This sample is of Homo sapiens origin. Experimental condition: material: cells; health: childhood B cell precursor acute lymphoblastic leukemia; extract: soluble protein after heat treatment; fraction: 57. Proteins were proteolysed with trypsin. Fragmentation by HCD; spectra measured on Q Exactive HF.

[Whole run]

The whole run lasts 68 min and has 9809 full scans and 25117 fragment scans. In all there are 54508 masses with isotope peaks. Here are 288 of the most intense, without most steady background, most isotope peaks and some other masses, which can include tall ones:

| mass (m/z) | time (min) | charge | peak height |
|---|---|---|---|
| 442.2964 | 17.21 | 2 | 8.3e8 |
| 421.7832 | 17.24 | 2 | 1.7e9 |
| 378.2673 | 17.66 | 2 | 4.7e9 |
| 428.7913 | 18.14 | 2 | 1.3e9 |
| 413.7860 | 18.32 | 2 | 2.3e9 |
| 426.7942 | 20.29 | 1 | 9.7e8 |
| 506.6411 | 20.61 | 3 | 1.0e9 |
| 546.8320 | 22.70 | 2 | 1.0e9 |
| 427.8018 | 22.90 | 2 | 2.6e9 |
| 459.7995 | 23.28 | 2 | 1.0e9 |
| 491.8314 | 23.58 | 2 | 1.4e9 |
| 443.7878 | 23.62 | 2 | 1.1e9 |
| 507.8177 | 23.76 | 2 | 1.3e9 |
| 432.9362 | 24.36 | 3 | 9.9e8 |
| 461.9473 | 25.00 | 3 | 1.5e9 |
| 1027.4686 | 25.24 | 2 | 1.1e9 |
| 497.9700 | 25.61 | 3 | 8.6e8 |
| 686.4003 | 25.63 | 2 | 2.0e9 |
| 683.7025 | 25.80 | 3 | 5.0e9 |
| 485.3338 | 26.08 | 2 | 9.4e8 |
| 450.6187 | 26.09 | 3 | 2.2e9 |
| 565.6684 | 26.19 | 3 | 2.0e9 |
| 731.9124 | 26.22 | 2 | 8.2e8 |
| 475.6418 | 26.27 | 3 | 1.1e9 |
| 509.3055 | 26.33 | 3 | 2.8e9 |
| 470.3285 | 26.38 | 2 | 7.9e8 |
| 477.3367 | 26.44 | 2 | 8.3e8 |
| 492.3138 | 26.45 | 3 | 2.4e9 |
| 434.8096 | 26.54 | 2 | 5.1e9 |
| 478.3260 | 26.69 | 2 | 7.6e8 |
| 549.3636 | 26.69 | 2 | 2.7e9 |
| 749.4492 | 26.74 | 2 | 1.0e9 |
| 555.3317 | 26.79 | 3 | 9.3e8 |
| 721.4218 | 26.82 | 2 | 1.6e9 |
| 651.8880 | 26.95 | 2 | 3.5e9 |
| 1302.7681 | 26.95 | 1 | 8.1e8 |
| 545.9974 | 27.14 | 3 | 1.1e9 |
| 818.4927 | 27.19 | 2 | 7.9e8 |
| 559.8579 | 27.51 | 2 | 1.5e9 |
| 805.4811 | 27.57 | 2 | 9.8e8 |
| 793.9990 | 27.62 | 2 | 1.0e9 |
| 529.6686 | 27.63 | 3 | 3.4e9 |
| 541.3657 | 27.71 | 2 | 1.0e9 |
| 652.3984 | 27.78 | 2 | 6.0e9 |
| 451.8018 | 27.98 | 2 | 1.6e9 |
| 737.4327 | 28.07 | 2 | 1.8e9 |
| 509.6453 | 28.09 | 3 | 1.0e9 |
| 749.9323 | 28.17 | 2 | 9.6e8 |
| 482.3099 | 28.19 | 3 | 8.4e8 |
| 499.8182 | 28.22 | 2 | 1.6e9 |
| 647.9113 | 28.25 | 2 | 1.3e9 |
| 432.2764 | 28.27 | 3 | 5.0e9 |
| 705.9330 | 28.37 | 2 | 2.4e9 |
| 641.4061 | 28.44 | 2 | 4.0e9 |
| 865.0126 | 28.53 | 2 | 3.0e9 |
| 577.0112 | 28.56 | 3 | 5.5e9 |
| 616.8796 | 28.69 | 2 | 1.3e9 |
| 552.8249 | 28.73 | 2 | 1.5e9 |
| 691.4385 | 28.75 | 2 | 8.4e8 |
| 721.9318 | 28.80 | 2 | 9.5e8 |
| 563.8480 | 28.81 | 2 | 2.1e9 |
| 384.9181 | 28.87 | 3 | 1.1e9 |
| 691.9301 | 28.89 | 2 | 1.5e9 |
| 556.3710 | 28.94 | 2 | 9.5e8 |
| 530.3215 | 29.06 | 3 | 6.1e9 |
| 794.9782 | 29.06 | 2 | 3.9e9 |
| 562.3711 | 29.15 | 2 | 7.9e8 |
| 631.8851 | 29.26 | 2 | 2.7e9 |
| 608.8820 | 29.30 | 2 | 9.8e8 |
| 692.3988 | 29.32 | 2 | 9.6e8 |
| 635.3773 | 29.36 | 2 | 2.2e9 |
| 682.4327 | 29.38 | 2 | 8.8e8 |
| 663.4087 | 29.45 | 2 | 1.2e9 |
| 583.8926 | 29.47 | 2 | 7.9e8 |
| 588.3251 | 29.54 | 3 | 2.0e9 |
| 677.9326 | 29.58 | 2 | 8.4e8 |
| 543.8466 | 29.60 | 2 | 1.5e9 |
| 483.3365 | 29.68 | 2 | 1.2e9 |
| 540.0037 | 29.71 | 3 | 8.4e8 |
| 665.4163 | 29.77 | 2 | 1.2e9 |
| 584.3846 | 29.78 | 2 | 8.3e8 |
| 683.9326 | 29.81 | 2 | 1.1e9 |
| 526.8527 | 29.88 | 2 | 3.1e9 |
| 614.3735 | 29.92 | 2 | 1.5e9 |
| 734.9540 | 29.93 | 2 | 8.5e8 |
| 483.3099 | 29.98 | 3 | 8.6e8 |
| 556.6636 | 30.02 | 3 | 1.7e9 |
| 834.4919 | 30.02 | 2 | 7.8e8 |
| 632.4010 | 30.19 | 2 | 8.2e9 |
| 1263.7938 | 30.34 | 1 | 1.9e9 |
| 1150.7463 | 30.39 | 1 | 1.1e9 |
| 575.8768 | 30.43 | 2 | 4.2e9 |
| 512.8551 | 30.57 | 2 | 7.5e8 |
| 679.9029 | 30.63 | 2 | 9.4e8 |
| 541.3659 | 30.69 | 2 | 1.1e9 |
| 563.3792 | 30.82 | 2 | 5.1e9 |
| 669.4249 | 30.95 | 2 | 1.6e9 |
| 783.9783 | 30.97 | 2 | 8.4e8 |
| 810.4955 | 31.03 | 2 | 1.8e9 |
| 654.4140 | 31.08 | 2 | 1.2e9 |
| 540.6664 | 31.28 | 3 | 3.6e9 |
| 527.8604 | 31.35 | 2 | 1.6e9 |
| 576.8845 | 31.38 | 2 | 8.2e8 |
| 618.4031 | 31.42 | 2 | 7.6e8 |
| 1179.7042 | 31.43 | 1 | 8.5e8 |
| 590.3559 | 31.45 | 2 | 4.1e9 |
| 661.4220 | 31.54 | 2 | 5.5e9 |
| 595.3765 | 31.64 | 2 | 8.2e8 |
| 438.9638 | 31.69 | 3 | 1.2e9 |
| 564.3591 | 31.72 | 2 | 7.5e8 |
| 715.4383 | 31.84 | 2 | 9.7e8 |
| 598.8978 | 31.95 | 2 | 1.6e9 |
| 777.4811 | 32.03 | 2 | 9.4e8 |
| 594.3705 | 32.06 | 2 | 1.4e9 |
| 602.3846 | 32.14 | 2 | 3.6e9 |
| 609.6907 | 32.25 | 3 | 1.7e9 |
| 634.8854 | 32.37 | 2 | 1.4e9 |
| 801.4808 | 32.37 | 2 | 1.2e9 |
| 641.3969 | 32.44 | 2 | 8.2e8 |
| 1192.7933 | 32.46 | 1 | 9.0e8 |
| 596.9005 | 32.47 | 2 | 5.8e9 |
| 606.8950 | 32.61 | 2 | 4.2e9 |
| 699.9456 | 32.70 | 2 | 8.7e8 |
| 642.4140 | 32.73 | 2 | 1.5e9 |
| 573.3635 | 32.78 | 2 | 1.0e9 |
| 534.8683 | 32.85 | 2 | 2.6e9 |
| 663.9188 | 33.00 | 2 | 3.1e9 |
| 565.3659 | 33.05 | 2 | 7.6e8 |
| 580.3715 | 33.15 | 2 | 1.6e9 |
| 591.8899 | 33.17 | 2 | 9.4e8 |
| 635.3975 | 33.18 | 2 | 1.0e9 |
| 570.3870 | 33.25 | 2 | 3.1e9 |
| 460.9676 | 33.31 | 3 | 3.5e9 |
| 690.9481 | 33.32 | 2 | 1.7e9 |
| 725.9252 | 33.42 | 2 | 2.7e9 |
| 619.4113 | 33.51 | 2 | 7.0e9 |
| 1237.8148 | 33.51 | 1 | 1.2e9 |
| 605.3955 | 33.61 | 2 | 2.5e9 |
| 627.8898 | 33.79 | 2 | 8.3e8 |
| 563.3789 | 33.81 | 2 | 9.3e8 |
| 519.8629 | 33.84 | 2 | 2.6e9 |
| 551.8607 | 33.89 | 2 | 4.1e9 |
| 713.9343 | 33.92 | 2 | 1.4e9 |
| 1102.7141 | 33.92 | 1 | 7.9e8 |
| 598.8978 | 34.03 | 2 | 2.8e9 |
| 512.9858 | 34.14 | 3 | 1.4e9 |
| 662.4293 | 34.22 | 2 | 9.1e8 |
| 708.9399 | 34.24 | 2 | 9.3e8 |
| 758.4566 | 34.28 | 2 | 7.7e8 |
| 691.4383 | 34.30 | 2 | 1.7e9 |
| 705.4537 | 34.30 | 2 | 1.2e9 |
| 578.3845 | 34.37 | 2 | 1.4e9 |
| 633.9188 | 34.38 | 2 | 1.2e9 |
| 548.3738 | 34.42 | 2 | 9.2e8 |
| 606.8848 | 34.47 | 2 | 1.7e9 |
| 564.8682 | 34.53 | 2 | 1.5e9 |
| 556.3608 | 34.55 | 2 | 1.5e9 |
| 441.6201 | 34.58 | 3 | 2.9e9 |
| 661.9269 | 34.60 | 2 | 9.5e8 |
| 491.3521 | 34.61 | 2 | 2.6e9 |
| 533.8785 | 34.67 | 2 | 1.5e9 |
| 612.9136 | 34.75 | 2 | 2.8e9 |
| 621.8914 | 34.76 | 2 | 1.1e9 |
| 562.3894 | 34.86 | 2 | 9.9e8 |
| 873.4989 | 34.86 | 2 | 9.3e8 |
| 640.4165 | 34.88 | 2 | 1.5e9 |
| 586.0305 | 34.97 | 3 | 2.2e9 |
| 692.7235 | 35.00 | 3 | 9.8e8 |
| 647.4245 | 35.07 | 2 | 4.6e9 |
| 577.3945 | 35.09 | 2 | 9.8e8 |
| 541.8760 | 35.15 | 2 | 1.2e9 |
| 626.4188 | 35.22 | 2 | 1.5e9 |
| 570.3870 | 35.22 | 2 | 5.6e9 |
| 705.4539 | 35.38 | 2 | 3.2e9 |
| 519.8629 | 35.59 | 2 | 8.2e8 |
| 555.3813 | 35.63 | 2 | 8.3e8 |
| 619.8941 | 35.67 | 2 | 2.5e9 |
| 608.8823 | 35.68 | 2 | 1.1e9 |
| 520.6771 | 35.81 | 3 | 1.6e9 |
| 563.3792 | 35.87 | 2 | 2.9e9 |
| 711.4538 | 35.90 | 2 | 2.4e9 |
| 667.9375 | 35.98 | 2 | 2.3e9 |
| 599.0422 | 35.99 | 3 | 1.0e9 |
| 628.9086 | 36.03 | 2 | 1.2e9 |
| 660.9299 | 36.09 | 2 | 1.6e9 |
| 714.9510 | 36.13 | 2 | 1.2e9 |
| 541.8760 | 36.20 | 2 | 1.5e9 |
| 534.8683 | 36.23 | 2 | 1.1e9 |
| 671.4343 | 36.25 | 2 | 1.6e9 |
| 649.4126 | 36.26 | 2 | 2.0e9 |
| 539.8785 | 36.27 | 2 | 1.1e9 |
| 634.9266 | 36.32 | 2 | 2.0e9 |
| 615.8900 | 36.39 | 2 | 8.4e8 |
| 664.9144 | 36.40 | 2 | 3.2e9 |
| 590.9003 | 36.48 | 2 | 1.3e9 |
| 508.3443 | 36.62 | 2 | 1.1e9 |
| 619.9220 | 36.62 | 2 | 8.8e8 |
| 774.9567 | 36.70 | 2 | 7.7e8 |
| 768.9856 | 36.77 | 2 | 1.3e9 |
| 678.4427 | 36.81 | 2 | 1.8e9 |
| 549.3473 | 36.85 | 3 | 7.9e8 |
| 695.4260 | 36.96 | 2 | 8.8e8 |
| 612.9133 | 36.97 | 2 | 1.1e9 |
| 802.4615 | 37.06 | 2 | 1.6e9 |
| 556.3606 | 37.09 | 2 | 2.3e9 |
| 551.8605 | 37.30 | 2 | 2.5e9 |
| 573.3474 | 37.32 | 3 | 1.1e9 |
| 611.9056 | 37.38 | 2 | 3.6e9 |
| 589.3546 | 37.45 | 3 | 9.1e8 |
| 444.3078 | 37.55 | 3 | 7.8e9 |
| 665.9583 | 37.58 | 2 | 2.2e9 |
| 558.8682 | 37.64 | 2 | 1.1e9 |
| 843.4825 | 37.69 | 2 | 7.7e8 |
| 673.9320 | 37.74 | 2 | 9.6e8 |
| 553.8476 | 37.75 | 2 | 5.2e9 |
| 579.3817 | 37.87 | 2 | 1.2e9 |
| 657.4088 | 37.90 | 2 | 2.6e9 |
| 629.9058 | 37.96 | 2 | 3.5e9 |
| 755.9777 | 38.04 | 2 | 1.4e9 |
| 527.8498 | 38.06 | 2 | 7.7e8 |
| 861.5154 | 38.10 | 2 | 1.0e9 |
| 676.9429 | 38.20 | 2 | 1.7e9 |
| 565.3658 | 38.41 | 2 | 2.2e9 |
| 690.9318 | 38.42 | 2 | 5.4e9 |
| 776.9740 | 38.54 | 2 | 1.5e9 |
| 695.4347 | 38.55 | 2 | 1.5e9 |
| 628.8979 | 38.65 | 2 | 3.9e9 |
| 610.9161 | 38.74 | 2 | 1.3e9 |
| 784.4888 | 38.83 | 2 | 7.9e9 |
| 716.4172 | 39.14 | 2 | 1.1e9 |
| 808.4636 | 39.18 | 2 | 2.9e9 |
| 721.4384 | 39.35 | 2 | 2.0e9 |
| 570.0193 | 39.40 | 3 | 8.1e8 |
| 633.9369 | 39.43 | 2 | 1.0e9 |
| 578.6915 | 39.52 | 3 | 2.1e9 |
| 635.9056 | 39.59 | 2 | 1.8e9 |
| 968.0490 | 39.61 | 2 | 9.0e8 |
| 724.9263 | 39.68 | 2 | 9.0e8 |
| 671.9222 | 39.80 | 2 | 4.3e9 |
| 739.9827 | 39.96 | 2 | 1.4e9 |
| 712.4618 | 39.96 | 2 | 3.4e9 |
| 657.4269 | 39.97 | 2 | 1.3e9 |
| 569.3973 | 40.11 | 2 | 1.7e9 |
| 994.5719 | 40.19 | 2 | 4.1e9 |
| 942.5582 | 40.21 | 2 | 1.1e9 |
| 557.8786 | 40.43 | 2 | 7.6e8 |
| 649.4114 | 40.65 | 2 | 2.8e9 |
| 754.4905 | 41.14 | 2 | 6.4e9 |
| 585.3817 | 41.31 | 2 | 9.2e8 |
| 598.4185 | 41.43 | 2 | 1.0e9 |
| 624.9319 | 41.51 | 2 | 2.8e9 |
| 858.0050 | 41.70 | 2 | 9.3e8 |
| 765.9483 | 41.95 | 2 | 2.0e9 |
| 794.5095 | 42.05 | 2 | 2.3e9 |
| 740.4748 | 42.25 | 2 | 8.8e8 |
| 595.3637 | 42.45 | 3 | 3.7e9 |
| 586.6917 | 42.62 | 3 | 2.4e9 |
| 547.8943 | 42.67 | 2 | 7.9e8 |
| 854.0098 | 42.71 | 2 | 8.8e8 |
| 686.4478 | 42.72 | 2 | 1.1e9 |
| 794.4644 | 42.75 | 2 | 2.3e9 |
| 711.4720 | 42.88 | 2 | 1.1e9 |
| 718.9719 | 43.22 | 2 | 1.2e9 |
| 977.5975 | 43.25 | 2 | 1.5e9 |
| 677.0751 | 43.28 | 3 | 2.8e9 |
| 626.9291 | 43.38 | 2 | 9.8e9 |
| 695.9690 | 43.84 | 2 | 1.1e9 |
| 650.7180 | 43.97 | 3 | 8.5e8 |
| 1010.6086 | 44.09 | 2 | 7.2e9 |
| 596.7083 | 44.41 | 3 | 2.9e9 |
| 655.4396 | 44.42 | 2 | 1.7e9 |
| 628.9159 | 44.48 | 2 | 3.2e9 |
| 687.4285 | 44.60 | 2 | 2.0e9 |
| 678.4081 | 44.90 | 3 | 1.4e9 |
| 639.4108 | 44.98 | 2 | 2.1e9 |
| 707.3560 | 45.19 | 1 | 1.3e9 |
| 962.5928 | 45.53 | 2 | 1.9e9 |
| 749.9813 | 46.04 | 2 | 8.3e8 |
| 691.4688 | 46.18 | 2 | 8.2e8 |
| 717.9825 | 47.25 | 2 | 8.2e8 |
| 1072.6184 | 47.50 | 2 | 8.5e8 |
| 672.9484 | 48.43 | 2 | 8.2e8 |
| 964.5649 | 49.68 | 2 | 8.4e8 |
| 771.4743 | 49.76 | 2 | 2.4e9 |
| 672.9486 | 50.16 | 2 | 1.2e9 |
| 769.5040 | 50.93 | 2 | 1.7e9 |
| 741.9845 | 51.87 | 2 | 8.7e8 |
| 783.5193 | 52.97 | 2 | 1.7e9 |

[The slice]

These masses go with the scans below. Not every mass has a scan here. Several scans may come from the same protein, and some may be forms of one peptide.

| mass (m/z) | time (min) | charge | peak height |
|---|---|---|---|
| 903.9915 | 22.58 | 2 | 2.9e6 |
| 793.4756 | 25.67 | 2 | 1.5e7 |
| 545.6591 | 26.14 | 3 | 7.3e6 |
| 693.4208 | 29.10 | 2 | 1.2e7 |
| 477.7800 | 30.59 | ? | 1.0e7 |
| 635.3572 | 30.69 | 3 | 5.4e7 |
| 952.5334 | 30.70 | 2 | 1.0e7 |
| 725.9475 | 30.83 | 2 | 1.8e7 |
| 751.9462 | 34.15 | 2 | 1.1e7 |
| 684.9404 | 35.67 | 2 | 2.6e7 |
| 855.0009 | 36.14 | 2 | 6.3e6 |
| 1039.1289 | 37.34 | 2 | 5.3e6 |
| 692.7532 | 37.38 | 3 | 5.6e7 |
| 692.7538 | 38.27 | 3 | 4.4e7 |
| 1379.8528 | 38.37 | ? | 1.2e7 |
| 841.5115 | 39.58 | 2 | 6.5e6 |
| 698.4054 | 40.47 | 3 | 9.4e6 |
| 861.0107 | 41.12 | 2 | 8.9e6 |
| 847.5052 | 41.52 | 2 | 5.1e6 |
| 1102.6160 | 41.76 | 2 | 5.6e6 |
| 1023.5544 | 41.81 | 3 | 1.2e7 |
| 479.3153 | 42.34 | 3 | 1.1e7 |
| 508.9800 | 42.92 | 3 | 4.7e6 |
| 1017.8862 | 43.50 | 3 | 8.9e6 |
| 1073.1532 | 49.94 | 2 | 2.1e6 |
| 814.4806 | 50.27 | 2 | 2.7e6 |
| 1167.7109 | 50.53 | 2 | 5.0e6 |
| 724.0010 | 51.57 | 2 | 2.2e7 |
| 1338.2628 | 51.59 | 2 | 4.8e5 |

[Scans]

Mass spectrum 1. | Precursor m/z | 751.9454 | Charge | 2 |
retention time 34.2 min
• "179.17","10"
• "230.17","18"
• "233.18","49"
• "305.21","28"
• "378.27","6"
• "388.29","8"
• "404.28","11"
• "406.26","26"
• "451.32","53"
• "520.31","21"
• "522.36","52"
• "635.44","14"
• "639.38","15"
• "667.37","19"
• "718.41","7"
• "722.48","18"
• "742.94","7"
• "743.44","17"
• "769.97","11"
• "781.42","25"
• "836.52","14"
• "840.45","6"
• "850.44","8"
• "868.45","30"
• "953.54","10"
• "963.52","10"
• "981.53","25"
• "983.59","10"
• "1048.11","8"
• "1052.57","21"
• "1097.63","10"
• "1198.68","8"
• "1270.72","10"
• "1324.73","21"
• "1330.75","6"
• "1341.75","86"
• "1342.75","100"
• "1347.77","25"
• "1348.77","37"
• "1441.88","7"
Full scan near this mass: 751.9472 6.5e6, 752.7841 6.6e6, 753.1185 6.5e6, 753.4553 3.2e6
Peptide candidates:
1) [TMTpro]-TNFNSIAK[TMTpro] (prob. 99%)
Source protein: sn-1-specific diacylglycerol lipase ABHD11 (ABHD11, Q8NFV4)
Marked peaks:
cleaved tag 305.21
a1 378.27
b1 406.26
y1 451.32
b2 520.31
y2 522.36
y3 635.44
a3 639.38
b3 667.37
y4 722.48
precursor-H2O^2 742.94
precursor-NH3^2 743.44
b4 781.42
y5 836.52
a5 840.45
b5-H2O 850.44
b5 868.45
a6 953.54
b6-H2O 963.52
b6 981.53
y6 983.59
b7 1052.57
y7 1097.63

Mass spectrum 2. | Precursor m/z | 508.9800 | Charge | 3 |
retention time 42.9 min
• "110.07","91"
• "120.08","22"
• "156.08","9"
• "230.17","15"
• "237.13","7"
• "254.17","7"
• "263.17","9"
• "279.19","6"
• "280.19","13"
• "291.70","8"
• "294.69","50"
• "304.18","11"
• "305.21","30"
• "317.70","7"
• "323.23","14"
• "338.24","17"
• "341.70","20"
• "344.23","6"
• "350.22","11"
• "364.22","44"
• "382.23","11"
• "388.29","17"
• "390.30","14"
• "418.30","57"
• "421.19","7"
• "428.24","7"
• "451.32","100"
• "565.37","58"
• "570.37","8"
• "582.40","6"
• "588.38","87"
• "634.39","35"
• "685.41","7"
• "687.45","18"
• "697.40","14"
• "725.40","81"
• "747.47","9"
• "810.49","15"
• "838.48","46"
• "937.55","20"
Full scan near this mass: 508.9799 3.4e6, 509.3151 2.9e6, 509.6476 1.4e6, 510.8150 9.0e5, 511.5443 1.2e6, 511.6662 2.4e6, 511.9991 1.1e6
Peptide candidates:
1) [TMTpro]-IFC[Carbamidomethyl]LVHK[TMTpro] (prob. 99%)
Source protein: Ras-related GTP-binding protein A (RRAGA, Q7L523) (or a close relative)
Marked peaks:
H immonium 110.07
F immonium 120.08
internal VH 237.13
y2^2 294.69
cleaved tag 305.21
y3^2 344.23
internal LVH 350.22
a1 390.30
b1 418.30
internal FC[Carbamidomethyl]L 421.19
y1 451.32
b2 565.37
y2-H2O 570.37
y2 588.38
y3 687.45
a3 697.40
b3 725.40
a4 810.49
b4 838.48
b5 937.55

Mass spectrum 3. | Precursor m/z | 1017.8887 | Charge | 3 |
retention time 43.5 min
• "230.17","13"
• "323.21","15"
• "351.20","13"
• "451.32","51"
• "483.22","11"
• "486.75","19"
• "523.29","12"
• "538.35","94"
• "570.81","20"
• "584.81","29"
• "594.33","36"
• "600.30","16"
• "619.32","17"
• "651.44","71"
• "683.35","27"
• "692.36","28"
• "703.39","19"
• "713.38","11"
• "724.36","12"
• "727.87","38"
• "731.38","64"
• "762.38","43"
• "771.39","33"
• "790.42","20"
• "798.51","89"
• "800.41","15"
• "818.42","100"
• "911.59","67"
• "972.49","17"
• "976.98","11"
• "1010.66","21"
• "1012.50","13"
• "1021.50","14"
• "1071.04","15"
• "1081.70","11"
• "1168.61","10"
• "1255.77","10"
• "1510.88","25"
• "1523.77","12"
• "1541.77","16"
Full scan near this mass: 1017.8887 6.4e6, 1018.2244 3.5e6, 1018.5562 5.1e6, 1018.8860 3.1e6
Peptide candidates:
1) [TMTpro]-SMAHSPGPVSQASPGTSSAVLFLSK[TMTpro] (prob. 99%)
Source protein: [F-actin]-monooxygenase MICAL1 (MICAL1, Q8TDZ2)
Marked peaks:
internal PGPV 351.20
y1 451.32
b7^2 486.75
b2 523.29
y2 538.35
b9^2 584.81
b3 594.33
b10-H2O^2 619.32
y3 651.44
b11-H2O^2 683.35
b11^2 692.36
a4 703.39
b12^2 727.87
b4 731.38
b13-H2O^2 762.38
b13^2 771.39
a5 790.42
y4 798.51
b5-H2O 800.41
b5 818.42
y5 911.59
b7 972.49
b18-H2O^2 976.98
y6 1010.66
b19-H2O^2 1012.50
b19^2 1021.50
b20^2 1071.04
y7 1081.70
b9 1168.61
y12 1510.88
b13-H2O 1523.77
b13 1541.77

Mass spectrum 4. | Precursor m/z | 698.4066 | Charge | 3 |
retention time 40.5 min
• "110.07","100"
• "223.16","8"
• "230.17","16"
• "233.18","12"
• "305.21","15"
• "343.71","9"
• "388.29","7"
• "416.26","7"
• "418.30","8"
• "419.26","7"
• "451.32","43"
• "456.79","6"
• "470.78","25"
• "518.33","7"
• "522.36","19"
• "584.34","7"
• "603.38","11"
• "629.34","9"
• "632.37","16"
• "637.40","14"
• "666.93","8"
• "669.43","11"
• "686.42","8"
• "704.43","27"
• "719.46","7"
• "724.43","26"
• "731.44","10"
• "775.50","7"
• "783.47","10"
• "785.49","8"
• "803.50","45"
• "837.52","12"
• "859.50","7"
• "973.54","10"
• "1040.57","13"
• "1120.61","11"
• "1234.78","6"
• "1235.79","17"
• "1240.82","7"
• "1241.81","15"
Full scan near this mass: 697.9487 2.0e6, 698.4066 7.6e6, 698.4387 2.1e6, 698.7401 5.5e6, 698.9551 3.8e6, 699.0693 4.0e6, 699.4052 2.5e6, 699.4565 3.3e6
Peptide candidates:
1) [TMTpro]-GLQTVHINE[Methyl]NFAK[TMTpro] (prob. 90%)
Source protein: SNW domain-containing protein 1 (SNW1, Q13573)
Marked peaks:
H immonium 110.07
cleaved tag 305.21
y1 451.32
b6^2 470.78
y2 522.36
b8^2 584.34
b3 603.38
y3 669.43
b4-H2O 686.42
b4 704.43
a5 775.50
y4 783.47
b5-H2O 785.49
b5 803.50
y6 1040.57

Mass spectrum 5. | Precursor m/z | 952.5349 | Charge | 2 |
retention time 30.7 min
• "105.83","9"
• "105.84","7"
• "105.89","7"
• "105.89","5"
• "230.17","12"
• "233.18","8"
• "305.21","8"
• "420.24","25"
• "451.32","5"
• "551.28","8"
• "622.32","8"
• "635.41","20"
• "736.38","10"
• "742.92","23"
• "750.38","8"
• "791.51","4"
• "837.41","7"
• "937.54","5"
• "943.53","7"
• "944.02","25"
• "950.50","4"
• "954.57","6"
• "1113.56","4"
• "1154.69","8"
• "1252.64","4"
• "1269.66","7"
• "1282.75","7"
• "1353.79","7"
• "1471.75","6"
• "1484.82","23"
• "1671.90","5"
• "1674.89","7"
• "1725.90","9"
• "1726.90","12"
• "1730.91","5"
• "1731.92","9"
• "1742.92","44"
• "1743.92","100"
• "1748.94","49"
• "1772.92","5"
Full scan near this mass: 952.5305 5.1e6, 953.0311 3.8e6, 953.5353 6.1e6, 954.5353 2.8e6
Peptide candidates:
1) [TMTpro]-DMAQSIYRPSK[TMTpro] (prob. 99%)
Source protein: SNW domain-containing protein 1 (SNW1, Q13573)
Marked peaks:
cleaved tag 305.21
b1 420.24
y1 451.32
b2 551.28
b3 622.32
y3 635.41
y10^2 742.92
b4 750.38
y4 791.51
b5 837.41
y5-NH3 937.54
precursor-H2O^2 943.53
precursor-NH3^2 944.02
b6 950.50
y5 954.57
b7 1113.56
y7 1154.69
b8-NH3 1252.64
b8 1269.66
y8 1282.75
y9 1353.79
y10 1484.82

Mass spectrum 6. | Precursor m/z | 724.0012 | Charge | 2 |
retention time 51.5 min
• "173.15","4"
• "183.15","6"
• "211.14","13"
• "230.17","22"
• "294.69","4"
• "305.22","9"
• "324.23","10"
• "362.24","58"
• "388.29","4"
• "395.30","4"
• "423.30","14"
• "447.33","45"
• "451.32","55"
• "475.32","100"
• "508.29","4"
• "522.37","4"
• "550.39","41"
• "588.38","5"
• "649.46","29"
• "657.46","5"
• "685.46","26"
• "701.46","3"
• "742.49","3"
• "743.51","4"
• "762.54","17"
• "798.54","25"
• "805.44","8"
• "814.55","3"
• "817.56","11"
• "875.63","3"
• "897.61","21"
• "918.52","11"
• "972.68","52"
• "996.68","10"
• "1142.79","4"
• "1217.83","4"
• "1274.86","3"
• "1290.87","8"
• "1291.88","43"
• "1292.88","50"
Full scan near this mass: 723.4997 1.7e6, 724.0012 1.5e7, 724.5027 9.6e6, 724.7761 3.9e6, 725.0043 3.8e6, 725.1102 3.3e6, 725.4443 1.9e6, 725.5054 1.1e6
Peptide candidates:
1) [TMTpro]-GIPLLVVK[TMTpro] (prob. 99%)
Source protein: Endoplasmic reticulum aminopeptidase 2 (ERAP2, Q6P179)
Marked peaks:
internal IP-CO 183.15
internal IP 211.14
cleaved tag 305.22
internal IPL 324.23
b1 362.24
internal PLLV 423.30
a2 447.33
y1 451.32
b2 475.32
internal PLLVV 522.37
y2 550.39
y3 649.46
a4 657.46
b4 685.46
y4 762.54
b5 798.54
y5 875.63
b6 897.61
y6 972.68
b7 996.68

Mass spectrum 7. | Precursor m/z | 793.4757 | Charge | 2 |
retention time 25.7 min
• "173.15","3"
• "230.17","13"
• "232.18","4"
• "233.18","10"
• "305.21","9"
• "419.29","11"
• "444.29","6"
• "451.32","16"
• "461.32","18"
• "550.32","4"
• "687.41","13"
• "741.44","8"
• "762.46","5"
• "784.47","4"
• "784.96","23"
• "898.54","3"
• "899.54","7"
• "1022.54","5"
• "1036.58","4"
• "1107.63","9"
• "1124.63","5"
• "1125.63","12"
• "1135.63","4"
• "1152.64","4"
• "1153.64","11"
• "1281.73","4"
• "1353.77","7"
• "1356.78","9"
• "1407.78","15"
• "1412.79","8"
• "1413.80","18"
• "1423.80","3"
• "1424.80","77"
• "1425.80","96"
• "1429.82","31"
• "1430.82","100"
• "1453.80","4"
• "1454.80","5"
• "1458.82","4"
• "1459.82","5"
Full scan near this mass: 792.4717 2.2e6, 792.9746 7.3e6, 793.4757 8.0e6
Peptide candidates:
1) [TMTpro]-RPEGYNLK[TMTpro] via the M+1 peak (prob. 35%)
Source protein: Serine/threonine-protein phosphatase 2A 55 kDa regulatory subunit B alpha isoform (PPP2R2A, P63151) (or a close relative), if the peptide is right
Marked peaks:
cleaved tag 305.21
y1 451.32
b1 461.32
b3 687.41
y5 898.54
y5 M+1 899.54
y7 1124.63
y7 M+1 1125.63

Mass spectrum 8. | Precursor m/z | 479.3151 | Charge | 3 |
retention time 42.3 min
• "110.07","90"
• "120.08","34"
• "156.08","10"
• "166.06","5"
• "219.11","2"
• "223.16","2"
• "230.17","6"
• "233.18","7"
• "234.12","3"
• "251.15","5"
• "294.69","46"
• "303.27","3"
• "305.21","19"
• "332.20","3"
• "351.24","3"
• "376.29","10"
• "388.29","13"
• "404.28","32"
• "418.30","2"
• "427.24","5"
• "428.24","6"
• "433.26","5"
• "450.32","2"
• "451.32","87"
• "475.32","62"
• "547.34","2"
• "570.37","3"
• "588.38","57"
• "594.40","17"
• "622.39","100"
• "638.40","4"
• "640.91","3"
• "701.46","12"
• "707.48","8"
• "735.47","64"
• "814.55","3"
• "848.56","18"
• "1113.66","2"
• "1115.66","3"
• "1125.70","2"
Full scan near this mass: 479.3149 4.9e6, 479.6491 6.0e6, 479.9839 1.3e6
Peptide candidates:
1) [TMTpro]-VAFLLHK[TMTpro] (prob. 99%)
Source protein: Centromere protein L (CENPL, Q8N0S6)
Marked peaks:
H immonium 110.07
F immonium 120.08
internal AF 219.11
internal LH-CO 223.16
internal LH 251.15
y2^2 294.69
cleaved tag 305.21
internal AFL 332.20
y3^2 351.24
a1 376.29
b1 404.28
y1 451.32
b2 475.32
y2-H2O 570.37
y2 588.38
a3 594.40
b3 622.39
y3 701.46
a4 707.48
b4 735.47
y4 814.55
b5 848.56

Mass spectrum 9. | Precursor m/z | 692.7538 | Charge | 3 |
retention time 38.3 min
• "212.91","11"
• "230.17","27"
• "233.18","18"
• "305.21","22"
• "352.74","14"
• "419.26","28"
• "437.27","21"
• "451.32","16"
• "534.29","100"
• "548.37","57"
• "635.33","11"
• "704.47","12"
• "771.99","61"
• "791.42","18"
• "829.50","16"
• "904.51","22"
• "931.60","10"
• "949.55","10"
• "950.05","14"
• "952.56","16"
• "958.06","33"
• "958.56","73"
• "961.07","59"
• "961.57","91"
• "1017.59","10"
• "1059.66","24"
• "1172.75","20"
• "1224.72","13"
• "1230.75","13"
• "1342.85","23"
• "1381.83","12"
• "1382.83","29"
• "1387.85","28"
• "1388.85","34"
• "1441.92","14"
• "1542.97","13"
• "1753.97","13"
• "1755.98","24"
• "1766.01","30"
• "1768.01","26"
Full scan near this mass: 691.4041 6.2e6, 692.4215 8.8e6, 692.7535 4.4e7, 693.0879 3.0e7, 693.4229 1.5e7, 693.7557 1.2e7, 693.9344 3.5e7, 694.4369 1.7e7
Peptide candidates:
1) [TMTpro]-NN[Deamidated]TVGLIQLNRPK[TMTpro] (prob. 99%)
Source protein: Enoyl-CoA hydratase, mitochondrial (ECHS1, P30084)
Marked peaks:
cleaved tag 305.21
y3^2 352.74
b1 419.26
y1 451.32
b2 534.29
y2 548.37
b3 635.33
y3 704.47
y11^2 771.99
b5 791.42
y12^2 829.50
b6 904.51
y5 931.60
b7 1017.59
y6 1059.66
y7 1172.75
y9 1342.85
y10 1441.92
y11 1542.97

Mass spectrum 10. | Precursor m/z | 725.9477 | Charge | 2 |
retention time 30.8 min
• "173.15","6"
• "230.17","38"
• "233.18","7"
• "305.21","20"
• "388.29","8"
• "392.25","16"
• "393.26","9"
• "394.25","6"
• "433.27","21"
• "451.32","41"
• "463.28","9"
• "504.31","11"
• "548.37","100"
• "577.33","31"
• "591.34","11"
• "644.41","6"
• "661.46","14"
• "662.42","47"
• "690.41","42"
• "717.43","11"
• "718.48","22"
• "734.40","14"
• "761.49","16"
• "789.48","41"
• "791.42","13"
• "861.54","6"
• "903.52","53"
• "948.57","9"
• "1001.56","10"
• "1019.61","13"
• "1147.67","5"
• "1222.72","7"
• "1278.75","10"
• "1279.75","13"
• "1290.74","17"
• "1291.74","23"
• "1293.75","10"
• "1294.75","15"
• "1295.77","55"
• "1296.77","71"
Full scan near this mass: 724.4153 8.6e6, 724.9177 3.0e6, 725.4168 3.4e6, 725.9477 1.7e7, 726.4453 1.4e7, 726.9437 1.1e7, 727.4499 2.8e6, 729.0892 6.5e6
Peptide candidates:
1) [TMTpro]-SANLVNPK[TMTpro] (prob. 99%)
Source protein: Proline-serine-threonine phosphatase-interacting protein 2 (PSTPIP2, Q9H939)
Marked peaks:
cleaved tag 305.21
b1 392.25
y1 451.32
b2 463.28
y2 548.37
b3 577.33
y3-H2O 644.41
y3 662.42
b4 690.41
precursor-NH3^2 717.43
y4 761.49
b5 789.48
b6 903.52

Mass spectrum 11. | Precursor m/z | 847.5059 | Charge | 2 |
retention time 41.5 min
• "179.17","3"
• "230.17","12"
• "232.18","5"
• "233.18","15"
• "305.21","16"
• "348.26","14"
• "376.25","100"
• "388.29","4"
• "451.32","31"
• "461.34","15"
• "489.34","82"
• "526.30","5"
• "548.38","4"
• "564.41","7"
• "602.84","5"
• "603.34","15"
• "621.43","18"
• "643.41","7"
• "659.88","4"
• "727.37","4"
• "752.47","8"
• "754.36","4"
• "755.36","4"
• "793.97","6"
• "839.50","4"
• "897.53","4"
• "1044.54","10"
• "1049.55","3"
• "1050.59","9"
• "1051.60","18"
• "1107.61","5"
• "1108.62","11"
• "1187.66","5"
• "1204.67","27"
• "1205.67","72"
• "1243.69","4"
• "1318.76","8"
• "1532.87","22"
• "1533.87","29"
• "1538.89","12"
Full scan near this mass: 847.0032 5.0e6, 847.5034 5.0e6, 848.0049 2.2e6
Peptide candidates:
1) [TMTpro]-ALPGPGGSMGLK[TMTpro] via the M+1 peak (prob. 99%)
Source protein: B-cell CLL/lymphoma 9 protein (BCL9, O00512)
Marked peaks:
cleaved tag 305.21
a1 348.26
b1 376.25
y1 451.32
a2 461.34
b2 489.34
y2 564.41
y10^2 602.84
y10^2 M+1 603.34
y3 621.43
b4 643.41
y4 752.47
y5 839.50
y8 1050.59
y8 M+1 1051.60
y9 1107.61
y9 M+1 1108.62
y10 1204.67
y10 M+1 1205.67

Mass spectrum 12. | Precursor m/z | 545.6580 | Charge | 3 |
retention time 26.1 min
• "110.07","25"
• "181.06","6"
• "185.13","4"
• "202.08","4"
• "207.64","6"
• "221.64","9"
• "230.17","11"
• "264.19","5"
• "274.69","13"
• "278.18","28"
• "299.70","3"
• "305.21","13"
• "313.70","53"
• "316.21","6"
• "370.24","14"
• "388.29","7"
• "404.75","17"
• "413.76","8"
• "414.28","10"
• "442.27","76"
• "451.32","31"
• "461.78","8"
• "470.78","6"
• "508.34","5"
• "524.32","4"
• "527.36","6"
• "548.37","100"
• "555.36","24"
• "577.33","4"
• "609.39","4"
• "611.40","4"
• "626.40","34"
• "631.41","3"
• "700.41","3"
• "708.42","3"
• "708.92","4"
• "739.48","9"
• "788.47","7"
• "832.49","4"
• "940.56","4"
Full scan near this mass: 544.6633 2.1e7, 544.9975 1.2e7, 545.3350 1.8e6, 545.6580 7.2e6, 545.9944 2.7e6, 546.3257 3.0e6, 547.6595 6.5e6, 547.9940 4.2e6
Peptide candidates:
1) [TMTpro]-HIALSNM[Oxidation]PK[TMTpro] (prob. 99%)
Source protein: Endoplasmic reticulum aminopeptidase 2 (ERAP2, Q6P179)
Marked peaks:
H immonium 110.07
internal IA 185.13
internal SN 202.08
b1^2 221.64
y2^2 274.69
b2^2 278.18
cleaved tag 305.21
b3^2 313.70
b4^2 370.24
b5-H2O^2 404.75
b5^2 413.76
a1 414.28
b1 442.27
y1 451.32
b6-H2O^2 461.78
b6^2 470.78
precursor-CH4SO^3 524.32
a2 527.36
y2 548.37
b2 555.36
b3 626.40
y3-CH4SO 631.41
b4 739.48
y5-CH4SO 832.49
b6 940.56

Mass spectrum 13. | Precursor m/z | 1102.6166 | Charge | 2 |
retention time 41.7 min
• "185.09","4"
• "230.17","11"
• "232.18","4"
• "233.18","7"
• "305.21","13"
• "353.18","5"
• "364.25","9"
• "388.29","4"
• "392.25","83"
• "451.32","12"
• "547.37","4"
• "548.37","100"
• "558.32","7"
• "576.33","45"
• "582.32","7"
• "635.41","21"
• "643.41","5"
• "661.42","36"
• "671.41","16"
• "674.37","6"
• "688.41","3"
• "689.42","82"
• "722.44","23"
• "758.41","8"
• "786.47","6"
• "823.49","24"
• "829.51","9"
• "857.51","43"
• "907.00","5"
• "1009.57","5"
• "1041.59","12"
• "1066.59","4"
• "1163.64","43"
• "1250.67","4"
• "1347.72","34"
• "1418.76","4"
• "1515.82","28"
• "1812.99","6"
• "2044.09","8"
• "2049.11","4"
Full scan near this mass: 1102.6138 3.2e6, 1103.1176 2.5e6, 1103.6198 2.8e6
Peptide candidates:
1) [TMTpro]-SPSLPAPSPGWTSSPK[TMTpro] (prob. 99%)
Source protein: B-cell CLL/lymphoma 9 protein (BCL9, O00512)
Marked peaks:
internal PS 185.09
cleaved tag 305.21
internal PAPS 353.18
a1 364.25
b1 392.25
y1 451.32
y2 548.37
b3-H2O 558.32
b3 576.33
y8^2 582.32
y3 635.41
a4 661.42
b4-H2O 671.41
y10^2 674.37
b4 689.42
y4 722.44
y12^2 758.41
b5 786.47
y5 823.49
a6 829.51
b6 857.51
y15^2 907.00
y6 1009.57
b8 1041.59
y7 1066.59
y8 1163.64
y9 1250.67
y10 1347.72
y11 1418.76
y12 1515.82
y15 1812.99

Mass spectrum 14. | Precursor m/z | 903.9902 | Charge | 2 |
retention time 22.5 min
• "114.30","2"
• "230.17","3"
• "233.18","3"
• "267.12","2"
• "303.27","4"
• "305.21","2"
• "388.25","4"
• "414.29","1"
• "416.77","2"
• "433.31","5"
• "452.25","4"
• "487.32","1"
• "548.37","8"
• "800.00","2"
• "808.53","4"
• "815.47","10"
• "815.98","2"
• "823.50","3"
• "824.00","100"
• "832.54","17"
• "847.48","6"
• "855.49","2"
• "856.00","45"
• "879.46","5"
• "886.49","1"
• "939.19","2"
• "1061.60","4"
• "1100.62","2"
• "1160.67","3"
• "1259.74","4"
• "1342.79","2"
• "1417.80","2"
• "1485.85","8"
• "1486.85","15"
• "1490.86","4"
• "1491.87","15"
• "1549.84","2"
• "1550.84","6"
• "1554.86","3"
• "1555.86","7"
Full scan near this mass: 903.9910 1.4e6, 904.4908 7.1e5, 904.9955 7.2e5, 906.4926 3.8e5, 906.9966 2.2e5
Peptide candidates: not identified

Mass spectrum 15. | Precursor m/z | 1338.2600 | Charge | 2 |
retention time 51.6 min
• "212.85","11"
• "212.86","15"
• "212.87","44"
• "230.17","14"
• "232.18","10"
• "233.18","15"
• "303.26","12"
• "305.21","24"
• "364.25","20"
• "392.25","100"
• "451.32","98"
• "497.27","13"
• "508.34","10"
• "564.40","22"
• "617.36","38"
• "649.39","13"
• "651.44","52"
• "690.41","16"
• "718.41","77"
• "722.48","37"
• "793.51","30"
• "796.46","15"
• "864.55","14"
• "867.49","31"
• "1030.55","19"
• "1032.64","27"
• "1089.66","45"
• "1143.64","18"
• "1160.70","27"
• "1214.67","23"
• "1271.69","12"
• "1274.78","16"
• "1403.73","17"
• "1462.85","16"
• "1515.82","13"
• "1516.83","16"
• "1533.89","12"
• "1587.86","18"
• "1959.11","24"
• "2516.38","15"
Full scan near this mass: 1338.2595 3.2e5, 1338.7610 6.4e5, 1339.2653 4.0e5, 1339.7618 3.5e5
Peptide candidates:
1) [TMTpro]-SPQTPSQLAGMLAGPAAAASIK[TMTpro] (prob. 99%)
Source protein: B-cell CLL/lymphoma 9 protein (BCL9, O00512)
Marked peaks:
cleaved tag 305.21
a1 364.25
b1 392.25
y1 451.32
internal PSQLA 497.27
y2 564.40
b3 617.36
y3 651.44
a4 690.41
b4 718.41
y4 722.48
y5 793.51
y6 864.55
b7 1030.55
y8 1032.64
y9 1089.66
b8 1143.64
y10 1160.70
b9 1214.67
b10 1271.69
b12 1515.82
b12 M+1 1516.83

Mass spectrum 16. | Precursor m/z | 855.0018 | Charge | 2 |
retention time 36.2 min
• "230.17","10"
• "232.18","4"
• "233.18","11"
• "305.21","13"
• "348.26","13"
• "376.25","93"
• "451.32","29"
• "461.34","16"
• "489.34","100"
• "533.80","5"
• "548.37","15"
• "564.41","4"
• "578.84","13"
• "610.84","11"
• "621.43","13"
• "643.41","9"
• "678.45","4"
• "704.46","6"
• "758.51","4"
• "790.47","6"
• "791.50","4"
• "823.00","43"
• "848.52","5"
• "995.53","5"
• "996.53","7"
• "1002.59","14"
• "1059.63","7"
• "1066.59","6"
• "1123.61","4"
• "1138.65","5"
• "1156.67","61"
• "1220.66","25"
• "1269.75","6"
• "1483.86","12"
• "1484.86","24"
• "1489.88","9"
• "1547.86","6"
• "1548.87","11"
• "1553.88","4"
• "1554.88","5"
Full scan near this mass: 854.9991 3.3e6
Peptide candidates:
1) [TMTpro]-ALPGPGGSM[Oxidation]GLK[TMTpro] (prob. 98%)
Source protein: B-cell CLL/lymphoma 9 protein (BCL9, O00512)
Marked peaks:
cleaved tag 305.21
a1 348.26
b1 376.25
y1 451.32
a2 461.34
b2 489.34
y8^2 533.80
y2 564.41
y10-CH4SO^2 578.84
y10^2 610.84
y3 621.43
b4 643.41
y4-CH4SO 704.46
y5-CH4SO 791.50
precursor-CH4SO^2 823.00
y6-CH4SO 848.52
y8-CH4SO 1002.59
y8 1066.59
y9 1123.61
y10-CH4SO 1156.67
y10 1220.66
y11-CH4SO 1269.75

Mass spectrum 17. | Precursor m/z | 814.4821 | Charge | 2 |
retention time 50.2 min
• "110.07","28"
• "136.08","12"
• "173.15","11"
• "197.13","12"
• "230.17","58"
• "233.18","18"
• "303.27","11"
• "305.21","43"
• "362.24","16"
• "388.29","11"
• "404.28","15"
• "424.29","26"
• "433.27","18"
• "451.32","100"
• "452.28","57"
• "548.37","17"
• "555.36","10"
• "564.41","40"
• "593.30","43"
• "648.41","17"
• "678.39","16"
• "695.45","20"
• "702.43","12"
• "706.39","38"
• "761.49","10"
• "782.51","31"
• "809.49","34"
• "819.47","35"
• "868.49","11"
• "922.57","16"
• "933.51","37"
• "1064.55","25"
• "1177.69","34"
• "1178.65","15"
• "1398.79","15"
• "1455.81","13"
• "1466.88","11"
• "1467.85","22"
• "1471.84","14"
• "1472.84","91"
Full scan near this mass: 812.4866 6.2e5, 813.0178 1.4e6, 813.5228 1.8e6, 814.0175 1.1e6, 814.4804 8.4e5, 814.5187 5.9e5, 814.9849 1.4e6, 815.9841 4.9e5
Peptide candidates:
1) [TMTpro]-GAC[Carbamidomethyl]ILNMLK[TMTpro] (prob. 99%)
Source protein: Endoplasmic reticulum aminopeptidase 2 (ERAP2, Q6P179)
Marked peaks:
cleaved tag 305.21
b1 362.24
b2 433.27
y1 451.32
y2 564.41
b3 593.30
a4 678.39
y3 695.45
b4 706.39
y4 809.49
b5 819.47
y5 922.57
b6 933.51
b7 1064.55

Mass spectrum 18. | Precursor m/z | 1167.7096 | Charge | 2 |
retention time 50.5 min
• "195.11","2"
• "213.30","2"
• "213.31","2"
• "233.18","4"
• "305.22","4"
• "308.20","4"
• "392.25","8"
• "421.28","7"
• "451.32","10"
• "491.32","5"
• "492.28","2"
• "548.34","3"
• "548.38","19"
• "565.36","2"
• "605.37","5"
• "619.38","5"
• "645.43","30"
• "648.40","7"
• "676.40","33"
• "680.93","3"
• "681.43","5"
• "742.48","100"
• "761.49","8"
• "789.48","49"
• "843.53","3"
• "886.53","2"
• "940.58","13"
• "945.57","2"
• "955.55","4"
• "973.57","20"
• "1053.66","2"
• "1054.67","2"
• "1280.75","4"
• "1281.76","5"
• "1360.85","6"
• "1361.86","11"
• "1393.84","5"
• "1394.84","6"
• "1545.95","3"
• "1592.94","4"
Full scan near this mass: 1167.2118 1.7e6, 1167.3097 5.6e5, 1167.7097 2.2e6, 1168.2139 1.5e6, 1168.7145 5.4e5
Peptide candidates:
1) [TMTpro]-SVGQLPSPPLLPTPPPK[TMTpro] via the M+1 peak (prob. 99%)
Source protein: Phosphatase and actin regulator 3 (PHACTR3, Q96KR7)
Marked peaks:
internal PP 195.11
cleaved tag 305.22
internal PPL 308.20
b1 392.25
internal PPLL 421.28
y1 451.32
b2 491.32
internal PSPPL 492.28
b3 548.34
y2 548.38
internal PSPPLL 605.37
internal PPLLPT 619.38
y3 645.43
a4 648.40
b4 676.40
y10^2 680.93
y10^2 M+1 681.43
y4 742.48
a5 761.49
b5 789.48
y5 843.53
b6 886.53
y6 940.58
a7 945.57
b7-H2O 955.55
b7 973.57
y7 1053.66
y7 M+1 1054.67
b10 1280.75
b10 M+1 1281.76
y10 1360.85
y10 M+1 1361.86
b11 1393.84
b11 M+1 1394.84

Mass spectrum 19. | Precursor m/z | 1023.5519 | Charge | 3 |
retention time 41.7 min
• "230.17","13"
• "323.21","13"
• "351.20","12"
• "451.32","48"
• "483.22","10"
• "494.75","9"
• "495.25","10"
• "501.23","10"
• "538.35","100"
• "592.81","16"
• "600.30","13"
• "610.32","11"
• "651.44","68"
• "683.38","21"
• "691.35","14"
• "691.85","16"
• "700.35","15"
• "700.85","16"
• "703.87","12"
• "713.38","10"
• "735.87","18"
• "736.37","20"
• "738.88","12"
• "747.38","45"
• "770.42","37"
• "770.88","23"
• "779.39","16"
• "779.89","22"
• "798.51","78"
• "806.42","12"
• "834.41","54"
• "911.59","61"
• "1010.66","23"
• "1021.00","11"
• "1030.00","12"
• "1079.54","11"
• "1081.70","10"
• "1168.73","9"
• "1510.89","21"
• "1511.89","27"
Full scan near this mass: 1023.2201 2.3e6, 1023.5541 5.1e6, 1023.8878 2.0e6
Peptide candidates:
1) [TMTpro]-SM[Oxidation]AHSPGPVSQASPGTSSAVLFLSK[TMTpro] via the M+1 peak (prob. 99%)
Source protein: [F-actin]-monooxygenase MICAL1 (MICAL1, Q8TDZ2)
Marked peaks:
internal PGPV 351.20
y1 451.32
b7^2 494.75
b7^2 M+1 495.25
internal PGTSSA 501.23
y2 538.35
b9^2 592.81
b3 610.32
y3 651.44
b4-CH4SO 683.38
b11-H2O^2 691.35
b11-H2O^2 M+1 691.85
b11^2 700.35
b11^2 M+1 700.85
b12^2 735.87
b12^2 M+1 736.37
b4 747.38
b5-CH4SO 770.42
b13^2 779.39
b13^2 M+1 779.89
y4 798.51
a5 806.42
b5 834.41
y5 911.59
y6 1010.66
y7 1081.70
y8 1168.73
y12 1510.89
y12 M+1 1511.89

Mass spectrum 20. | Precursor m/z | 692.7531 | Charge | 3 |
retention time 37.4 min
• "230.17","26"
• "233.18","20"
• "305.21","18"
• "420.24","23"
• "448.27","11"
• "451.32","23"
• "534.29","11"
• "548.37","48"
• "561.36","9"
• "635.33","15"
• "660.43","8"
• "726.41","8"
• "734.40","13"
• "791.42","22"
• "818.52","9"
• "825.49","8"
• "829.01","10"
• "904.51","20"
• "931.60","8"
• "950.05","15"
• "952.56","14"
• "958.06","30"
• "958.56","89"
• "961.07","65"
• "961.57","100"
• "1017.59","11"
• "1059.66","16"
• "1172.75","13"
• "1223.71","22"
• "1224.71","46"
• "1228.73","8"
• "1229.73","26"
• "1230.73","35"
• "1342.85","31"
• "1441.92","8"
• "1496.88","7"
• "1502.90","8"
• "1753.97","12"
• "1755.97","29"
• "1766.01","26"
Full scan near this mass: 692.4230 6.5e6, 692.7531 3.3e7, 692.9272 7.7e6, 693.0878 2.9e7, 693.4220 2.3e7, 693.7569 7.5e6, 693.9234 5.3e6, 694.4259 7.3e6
Same precursor as scan 9. A modification may sit on another residue here, which would move the fragments between the two sites. The peaks in common include scan 9's b7, y1, y2, y5, y6, y7, y9 and y10.
Peptide candidates:
1) [TMTpro]-N[Deamidated]NTVGLIQLNRPK[TMTpro] (prob. 99%)
Source protein: Enoyl-CoA hydratase, mitochondrial (ECHS1, P30084)
Marked peaks:
cleaved tag 305.21
b1 420.24
y1 451.32
b2 534.29
y2 548.37
b3 635.33
b4 734.40
b5 791.42
y4 818.52
y12^2 829.01
b6 904.51
y5 931.60
b7 1017.59
y6 1059.66
y7 1172.75
y9 1342.85
y10 1441.92

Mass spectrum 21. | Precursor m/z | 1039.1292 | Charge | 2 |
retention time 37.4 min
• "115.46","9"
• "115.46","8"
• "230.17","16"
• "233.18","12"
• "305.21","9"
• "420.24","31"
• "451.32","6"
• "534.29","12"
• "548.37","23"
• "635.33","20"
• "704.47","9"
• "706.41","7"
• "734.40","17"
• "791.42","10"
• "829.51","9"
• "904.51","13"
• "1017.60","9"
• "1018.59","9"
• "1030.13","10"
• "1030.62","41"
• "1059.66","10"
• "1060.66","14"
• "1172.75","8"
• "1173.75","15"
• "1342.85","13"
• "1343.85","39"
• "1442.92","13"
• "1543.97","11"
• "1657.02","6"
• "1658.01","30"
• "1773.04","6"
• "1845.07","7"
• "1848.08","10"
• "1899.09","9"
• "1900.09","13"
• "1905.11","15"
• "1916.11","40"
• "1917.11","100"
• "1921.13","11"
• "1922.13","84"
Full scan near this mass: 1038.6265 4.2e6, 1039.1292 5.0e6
Peptide candidates:
1) [TMTpro]-N[Deamidated]NTVGLIQLNRPK[TMTpro] via the M+1 peak (prob. 85%)
Source protein: Enoyl-CoA hydratase, mitochondrial (ECHS1, P30084)
Marked peaks:
cleaved tag 305.21
b1 420.24
y1 451.32
b2 534.29
y2 548.37
b3 635.33
y3 704.47
a4 706.41
b4 734.40
b5 791.42
b6 904.51
b7 1017.60
b7 M+1 1018.59
y6 1059.66
y6 M+1 1060.66
y7 1172.75
y7 M+1 1173.75
y9 1342.85
y9 M+1 1343.85
y12 1657.02
y12 M+1 1658.01

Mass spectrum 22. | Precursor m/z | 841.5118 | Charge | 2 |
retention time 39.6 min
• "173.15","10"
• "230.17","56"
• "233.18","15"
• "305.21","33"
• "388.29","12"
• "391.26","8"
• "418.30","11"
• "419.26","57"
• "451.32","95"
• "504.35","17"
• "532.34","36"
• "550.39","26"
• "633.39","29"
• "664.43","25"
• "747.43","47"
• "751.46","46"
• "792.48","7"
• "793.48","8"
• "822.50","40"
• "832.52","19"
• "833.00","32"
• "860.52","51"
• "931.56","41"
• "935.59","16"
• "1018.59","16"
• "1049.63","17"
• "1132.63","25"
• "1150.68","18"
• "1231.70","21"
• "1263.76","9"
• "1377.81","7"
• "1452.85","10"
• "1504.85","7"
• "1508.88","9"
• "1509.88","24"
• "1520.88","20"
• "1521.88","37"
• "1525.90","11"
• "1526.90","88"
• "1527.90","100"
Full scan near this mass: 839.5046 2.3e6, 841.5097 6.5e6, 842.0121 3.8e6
Peptide candidates:
1) [TMTpro]-NLTNLASNVK[TMTpro] (prob. 99%)
Source protein: Zinc finger and BTB domain-containing protein 10 (ZBTB10, Q96DT7)
Marked peaks:
cleaved tag 305.21
a1 391.26
b1 419.26
y1 451.32
a2 504.35
b2 532.34
y2 550.39
b3 633.39
y3 664.43
b4 747.43
y4 751.46
y5 822.50
a5 832.52
precursor-NH3^2 833.00
b5 860.52
b6 931.56
y6 935.59
b7 1018.59
y7 1049.63
b8 1132.63
y8 1150.68
b9 1231.70
y9 1263.76

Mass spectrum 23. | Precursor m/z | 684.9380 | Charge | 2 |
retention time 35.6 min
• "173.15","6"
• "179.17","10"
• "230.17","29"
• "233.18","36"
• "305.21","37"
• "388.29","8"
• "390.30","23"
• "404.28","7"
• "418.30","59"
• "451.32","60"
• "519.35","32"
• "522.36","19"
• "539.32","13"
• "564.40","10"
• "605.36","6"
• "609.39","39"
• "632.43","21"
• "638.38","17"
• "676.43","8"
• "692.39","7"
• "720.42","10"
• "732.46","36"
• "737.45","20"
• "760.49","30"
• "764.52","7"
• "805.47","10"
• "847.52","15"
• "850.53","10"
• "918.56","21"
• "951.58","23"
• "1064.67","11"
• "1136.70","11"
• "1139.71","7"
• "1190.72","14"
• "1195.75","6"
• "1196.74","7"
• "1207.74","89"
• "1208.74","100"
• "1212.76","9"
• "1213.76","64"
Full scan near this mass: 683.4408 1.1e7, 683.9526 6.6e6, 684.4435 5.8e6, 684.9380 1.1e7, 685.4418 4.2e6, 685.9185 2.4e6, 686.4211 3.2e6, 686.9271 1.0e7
Peptide candidates:
1) [TMTpro]-LTLQSAK[TMTpro] (prob. 95%)
Source protein: Merlin (NF2, P35240)
Marked peaks:
cleaved tag 305.21
a1 390.30
b1 418.30
y1 451.32
b2 519.35
y2 522.36
y3 609.39
b3 632.43
precursor-NH3^2 676.43
y4-NH3 720.42
y4 737.45
b4 760.49
b5 847.52
y5 850.53
b6 918.56
y6 951.58

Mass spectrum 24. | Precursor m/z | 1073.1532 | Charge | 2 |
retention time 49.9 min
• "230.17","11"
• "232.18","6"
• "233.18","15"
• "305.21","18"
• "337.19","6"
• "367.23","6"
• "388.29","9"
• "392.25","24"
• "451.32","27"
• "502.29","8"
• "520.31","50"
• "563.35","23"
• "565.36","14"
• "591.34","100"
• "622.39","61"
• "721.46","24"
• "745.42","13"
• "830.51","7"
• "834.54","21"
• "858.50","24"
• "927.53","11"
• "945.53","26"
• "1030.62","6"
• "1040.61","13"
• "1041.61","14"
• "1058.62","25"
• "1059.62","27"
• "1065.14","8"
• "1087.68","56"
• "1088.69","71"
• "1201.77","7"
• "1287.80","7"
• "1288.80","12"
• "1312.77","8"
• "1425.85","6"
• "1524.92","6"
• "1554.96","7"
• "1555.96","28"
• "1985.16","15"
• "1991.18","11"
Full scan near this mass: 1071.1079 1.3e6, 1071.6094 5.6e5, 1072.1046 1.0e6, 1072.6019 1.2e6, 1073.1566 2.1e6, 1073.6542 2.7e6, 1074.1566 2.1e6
Peptide candidates:
1) [TMTpro]-SQAPGISLPGVLVGNK[TMTpro] (prob. 99%)
Source protein: Intraflagellar transport protein 27 homolog (IFT27, Q9BW83)
Marked peaks:
cleaved tag 305.21
internal LPGV 367.23
b1 392.25
y1 451.32
b2-H2O 502.29
b2 520.31
a3 563.35
y2 565.36
b3 591.34
y3 622.39
y4 721.46
b5 745.42
a6 830.51
y5 834.54
b6 858.50
b7-H2O 927.53
b7 945.53
a8 1030.62
b8-H2O 1040.61
b8-H2O M+1 1041.61
b8 1058.62
b8 M+1 1059.62
y8 1087.68
y8 M+1 1088.69
y10 1287.80
y13 1554.96

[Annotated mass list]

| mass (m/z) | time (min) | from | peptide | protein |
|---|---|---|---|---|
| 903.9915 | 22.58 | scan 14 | unassigned | - |
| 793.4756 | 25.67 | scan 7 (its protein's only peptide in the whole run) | [TMTpro]-RPEGYNLK[TMTpro] via the M+1 peak (only a guess) | PPP2R2A (or a close relative), if the peptide is right (rests on one peptide) |
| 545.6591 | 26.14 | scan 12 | [TMTpro]-HIALSNM[Oxidation]PK[TMTpro] | ERAP2 |
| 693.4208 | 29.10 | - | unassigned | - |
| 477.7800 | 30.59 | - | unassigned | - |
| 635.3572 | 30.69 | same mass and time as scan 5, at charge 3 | [TMTpro]-DMAQSIYRPSK[TMTpro] | SNW1 |
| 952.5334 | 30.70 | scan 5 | [TMTpro]-DMAQSIYRPSK[TMTpro] | SNW1 |
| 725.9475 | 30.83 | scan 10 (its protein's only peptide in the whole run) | [TMTpro]-SANLVNPK[TMTpro] | PSTPIP2 (rests on one peptide) |
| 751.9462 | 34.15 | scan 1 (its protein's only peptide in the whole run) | [TMTpro]-TNFNSIAK[TMTpro] | ABHD11 (rests on one peptide) |
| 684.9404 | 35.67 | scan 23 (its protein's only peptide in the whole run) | [TMTpro]-LTLQSAK[TMTpro] | NF2 (rests on one peptide) |
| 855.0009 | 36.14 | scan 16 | [TMTpro]-ALPGPGGSM[Oxidation]GLK[TMTpro] | BCL9 |
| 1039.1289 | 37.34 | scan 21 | [TMTpro]-N[Deamidated]NTVGLIQLNRPK[TMTpro] via the M+1 peak | ECHS1 |
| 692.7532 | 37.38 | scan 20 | [TMTpro]-N[Deamidated]NTVGLIQLNRPK[TMTpro] | ECHS1 |
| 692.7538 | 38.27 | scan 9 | [TMTpro]-NN[Deamidated]TVGLIQLNRPK[TMTpro] | ECHS1 |
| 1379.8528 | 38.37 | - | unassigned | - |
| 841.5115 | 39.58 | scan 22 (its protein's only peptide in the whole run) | [TMTpro]-NLTNLASNVK[TMTpro] | ZBTB10 (rests on one peptide) |
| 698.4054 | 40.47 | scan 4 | [TMTpro]-GLQTVHINE[Methyl]NFAK[TMTpro] | SNW1 |
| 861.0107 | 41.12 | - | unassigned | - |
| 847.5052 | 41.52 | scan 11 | [TMTpro]-ALPGPGGSMGLK[TMTpro] via the M+1 peak | BCL9 |
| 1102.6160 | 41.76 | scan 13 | [TMTpro]-SPSLPAPSPGWTSSPK[TMTpro] | BCL9 |
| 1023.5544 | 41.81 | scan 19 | [TMTpro]-SM[Oxidation]AHSPGPVSQASPGTSSAVLFLSK[TMTpro] via the M+1 peak | MICAL1 |
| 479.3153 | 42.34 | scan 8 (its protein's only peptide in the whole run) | [TMTpro]-VAFLLHK[TMTpro] | CENPL (rests on one peptide) |
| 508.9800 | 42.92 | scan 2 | [TMTpro]-IFC[Carbamidomethyl]LVHK[TMTpro] | RRAGA (or a close relative) |
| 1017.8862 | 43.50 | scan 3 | [TMTpro]-SMAHSPGPVSQASPGTSSAVLFLSK[TMTpro] | MICAL1 |
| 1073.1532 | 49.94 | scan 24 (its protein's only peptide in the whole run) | [TMTpro]-SQAPGISLPGVLVGNK[TMTpro] | IFT27 (rests on one peptide) |
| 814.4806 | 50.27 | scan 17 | [TMTpro]-GAC[Carbamidomethyl]ILNMLK[TMTpro] | ERAP2 |
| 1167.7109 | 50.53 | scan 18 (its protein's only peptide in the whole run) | [TMTpro]-SVGQLPSPPLLPTPPPK[TMTpro] via the M+1 peak | PHACTR3 (rests on one peptide) |
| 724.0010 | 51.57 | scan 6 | [TMTpro]-GIPLLVVK[TMTpro] | ERAP2 |
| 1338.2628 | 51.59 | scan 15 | [TMTpro]-SPQTPSQLAGMLAGPAAAASIK[TMTpro] | BCL9 |

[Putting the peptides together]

- Scans 4 and 5: 2 peptides of SNW domain-containing protein 1 (SNW1, Q13573). These scans cover residues 274-286 and 442-452 of its 536 residues.
- Scans 6, 12 and 17: 3 peptides of Endoplasmic reticulum aminopeptidase 2 (ERAP2, Q6P179). These scans cover residues 230-238, 458-466 and 546-553 of its 960 residues.
- Scans 11, 13, 15 and 16: 3 peptides of B-cell CLL/lymphoma 9 protein (BCL9, O00512). These scans cover residues 75-86, 885-906 and 923-938 of its 1426 residues.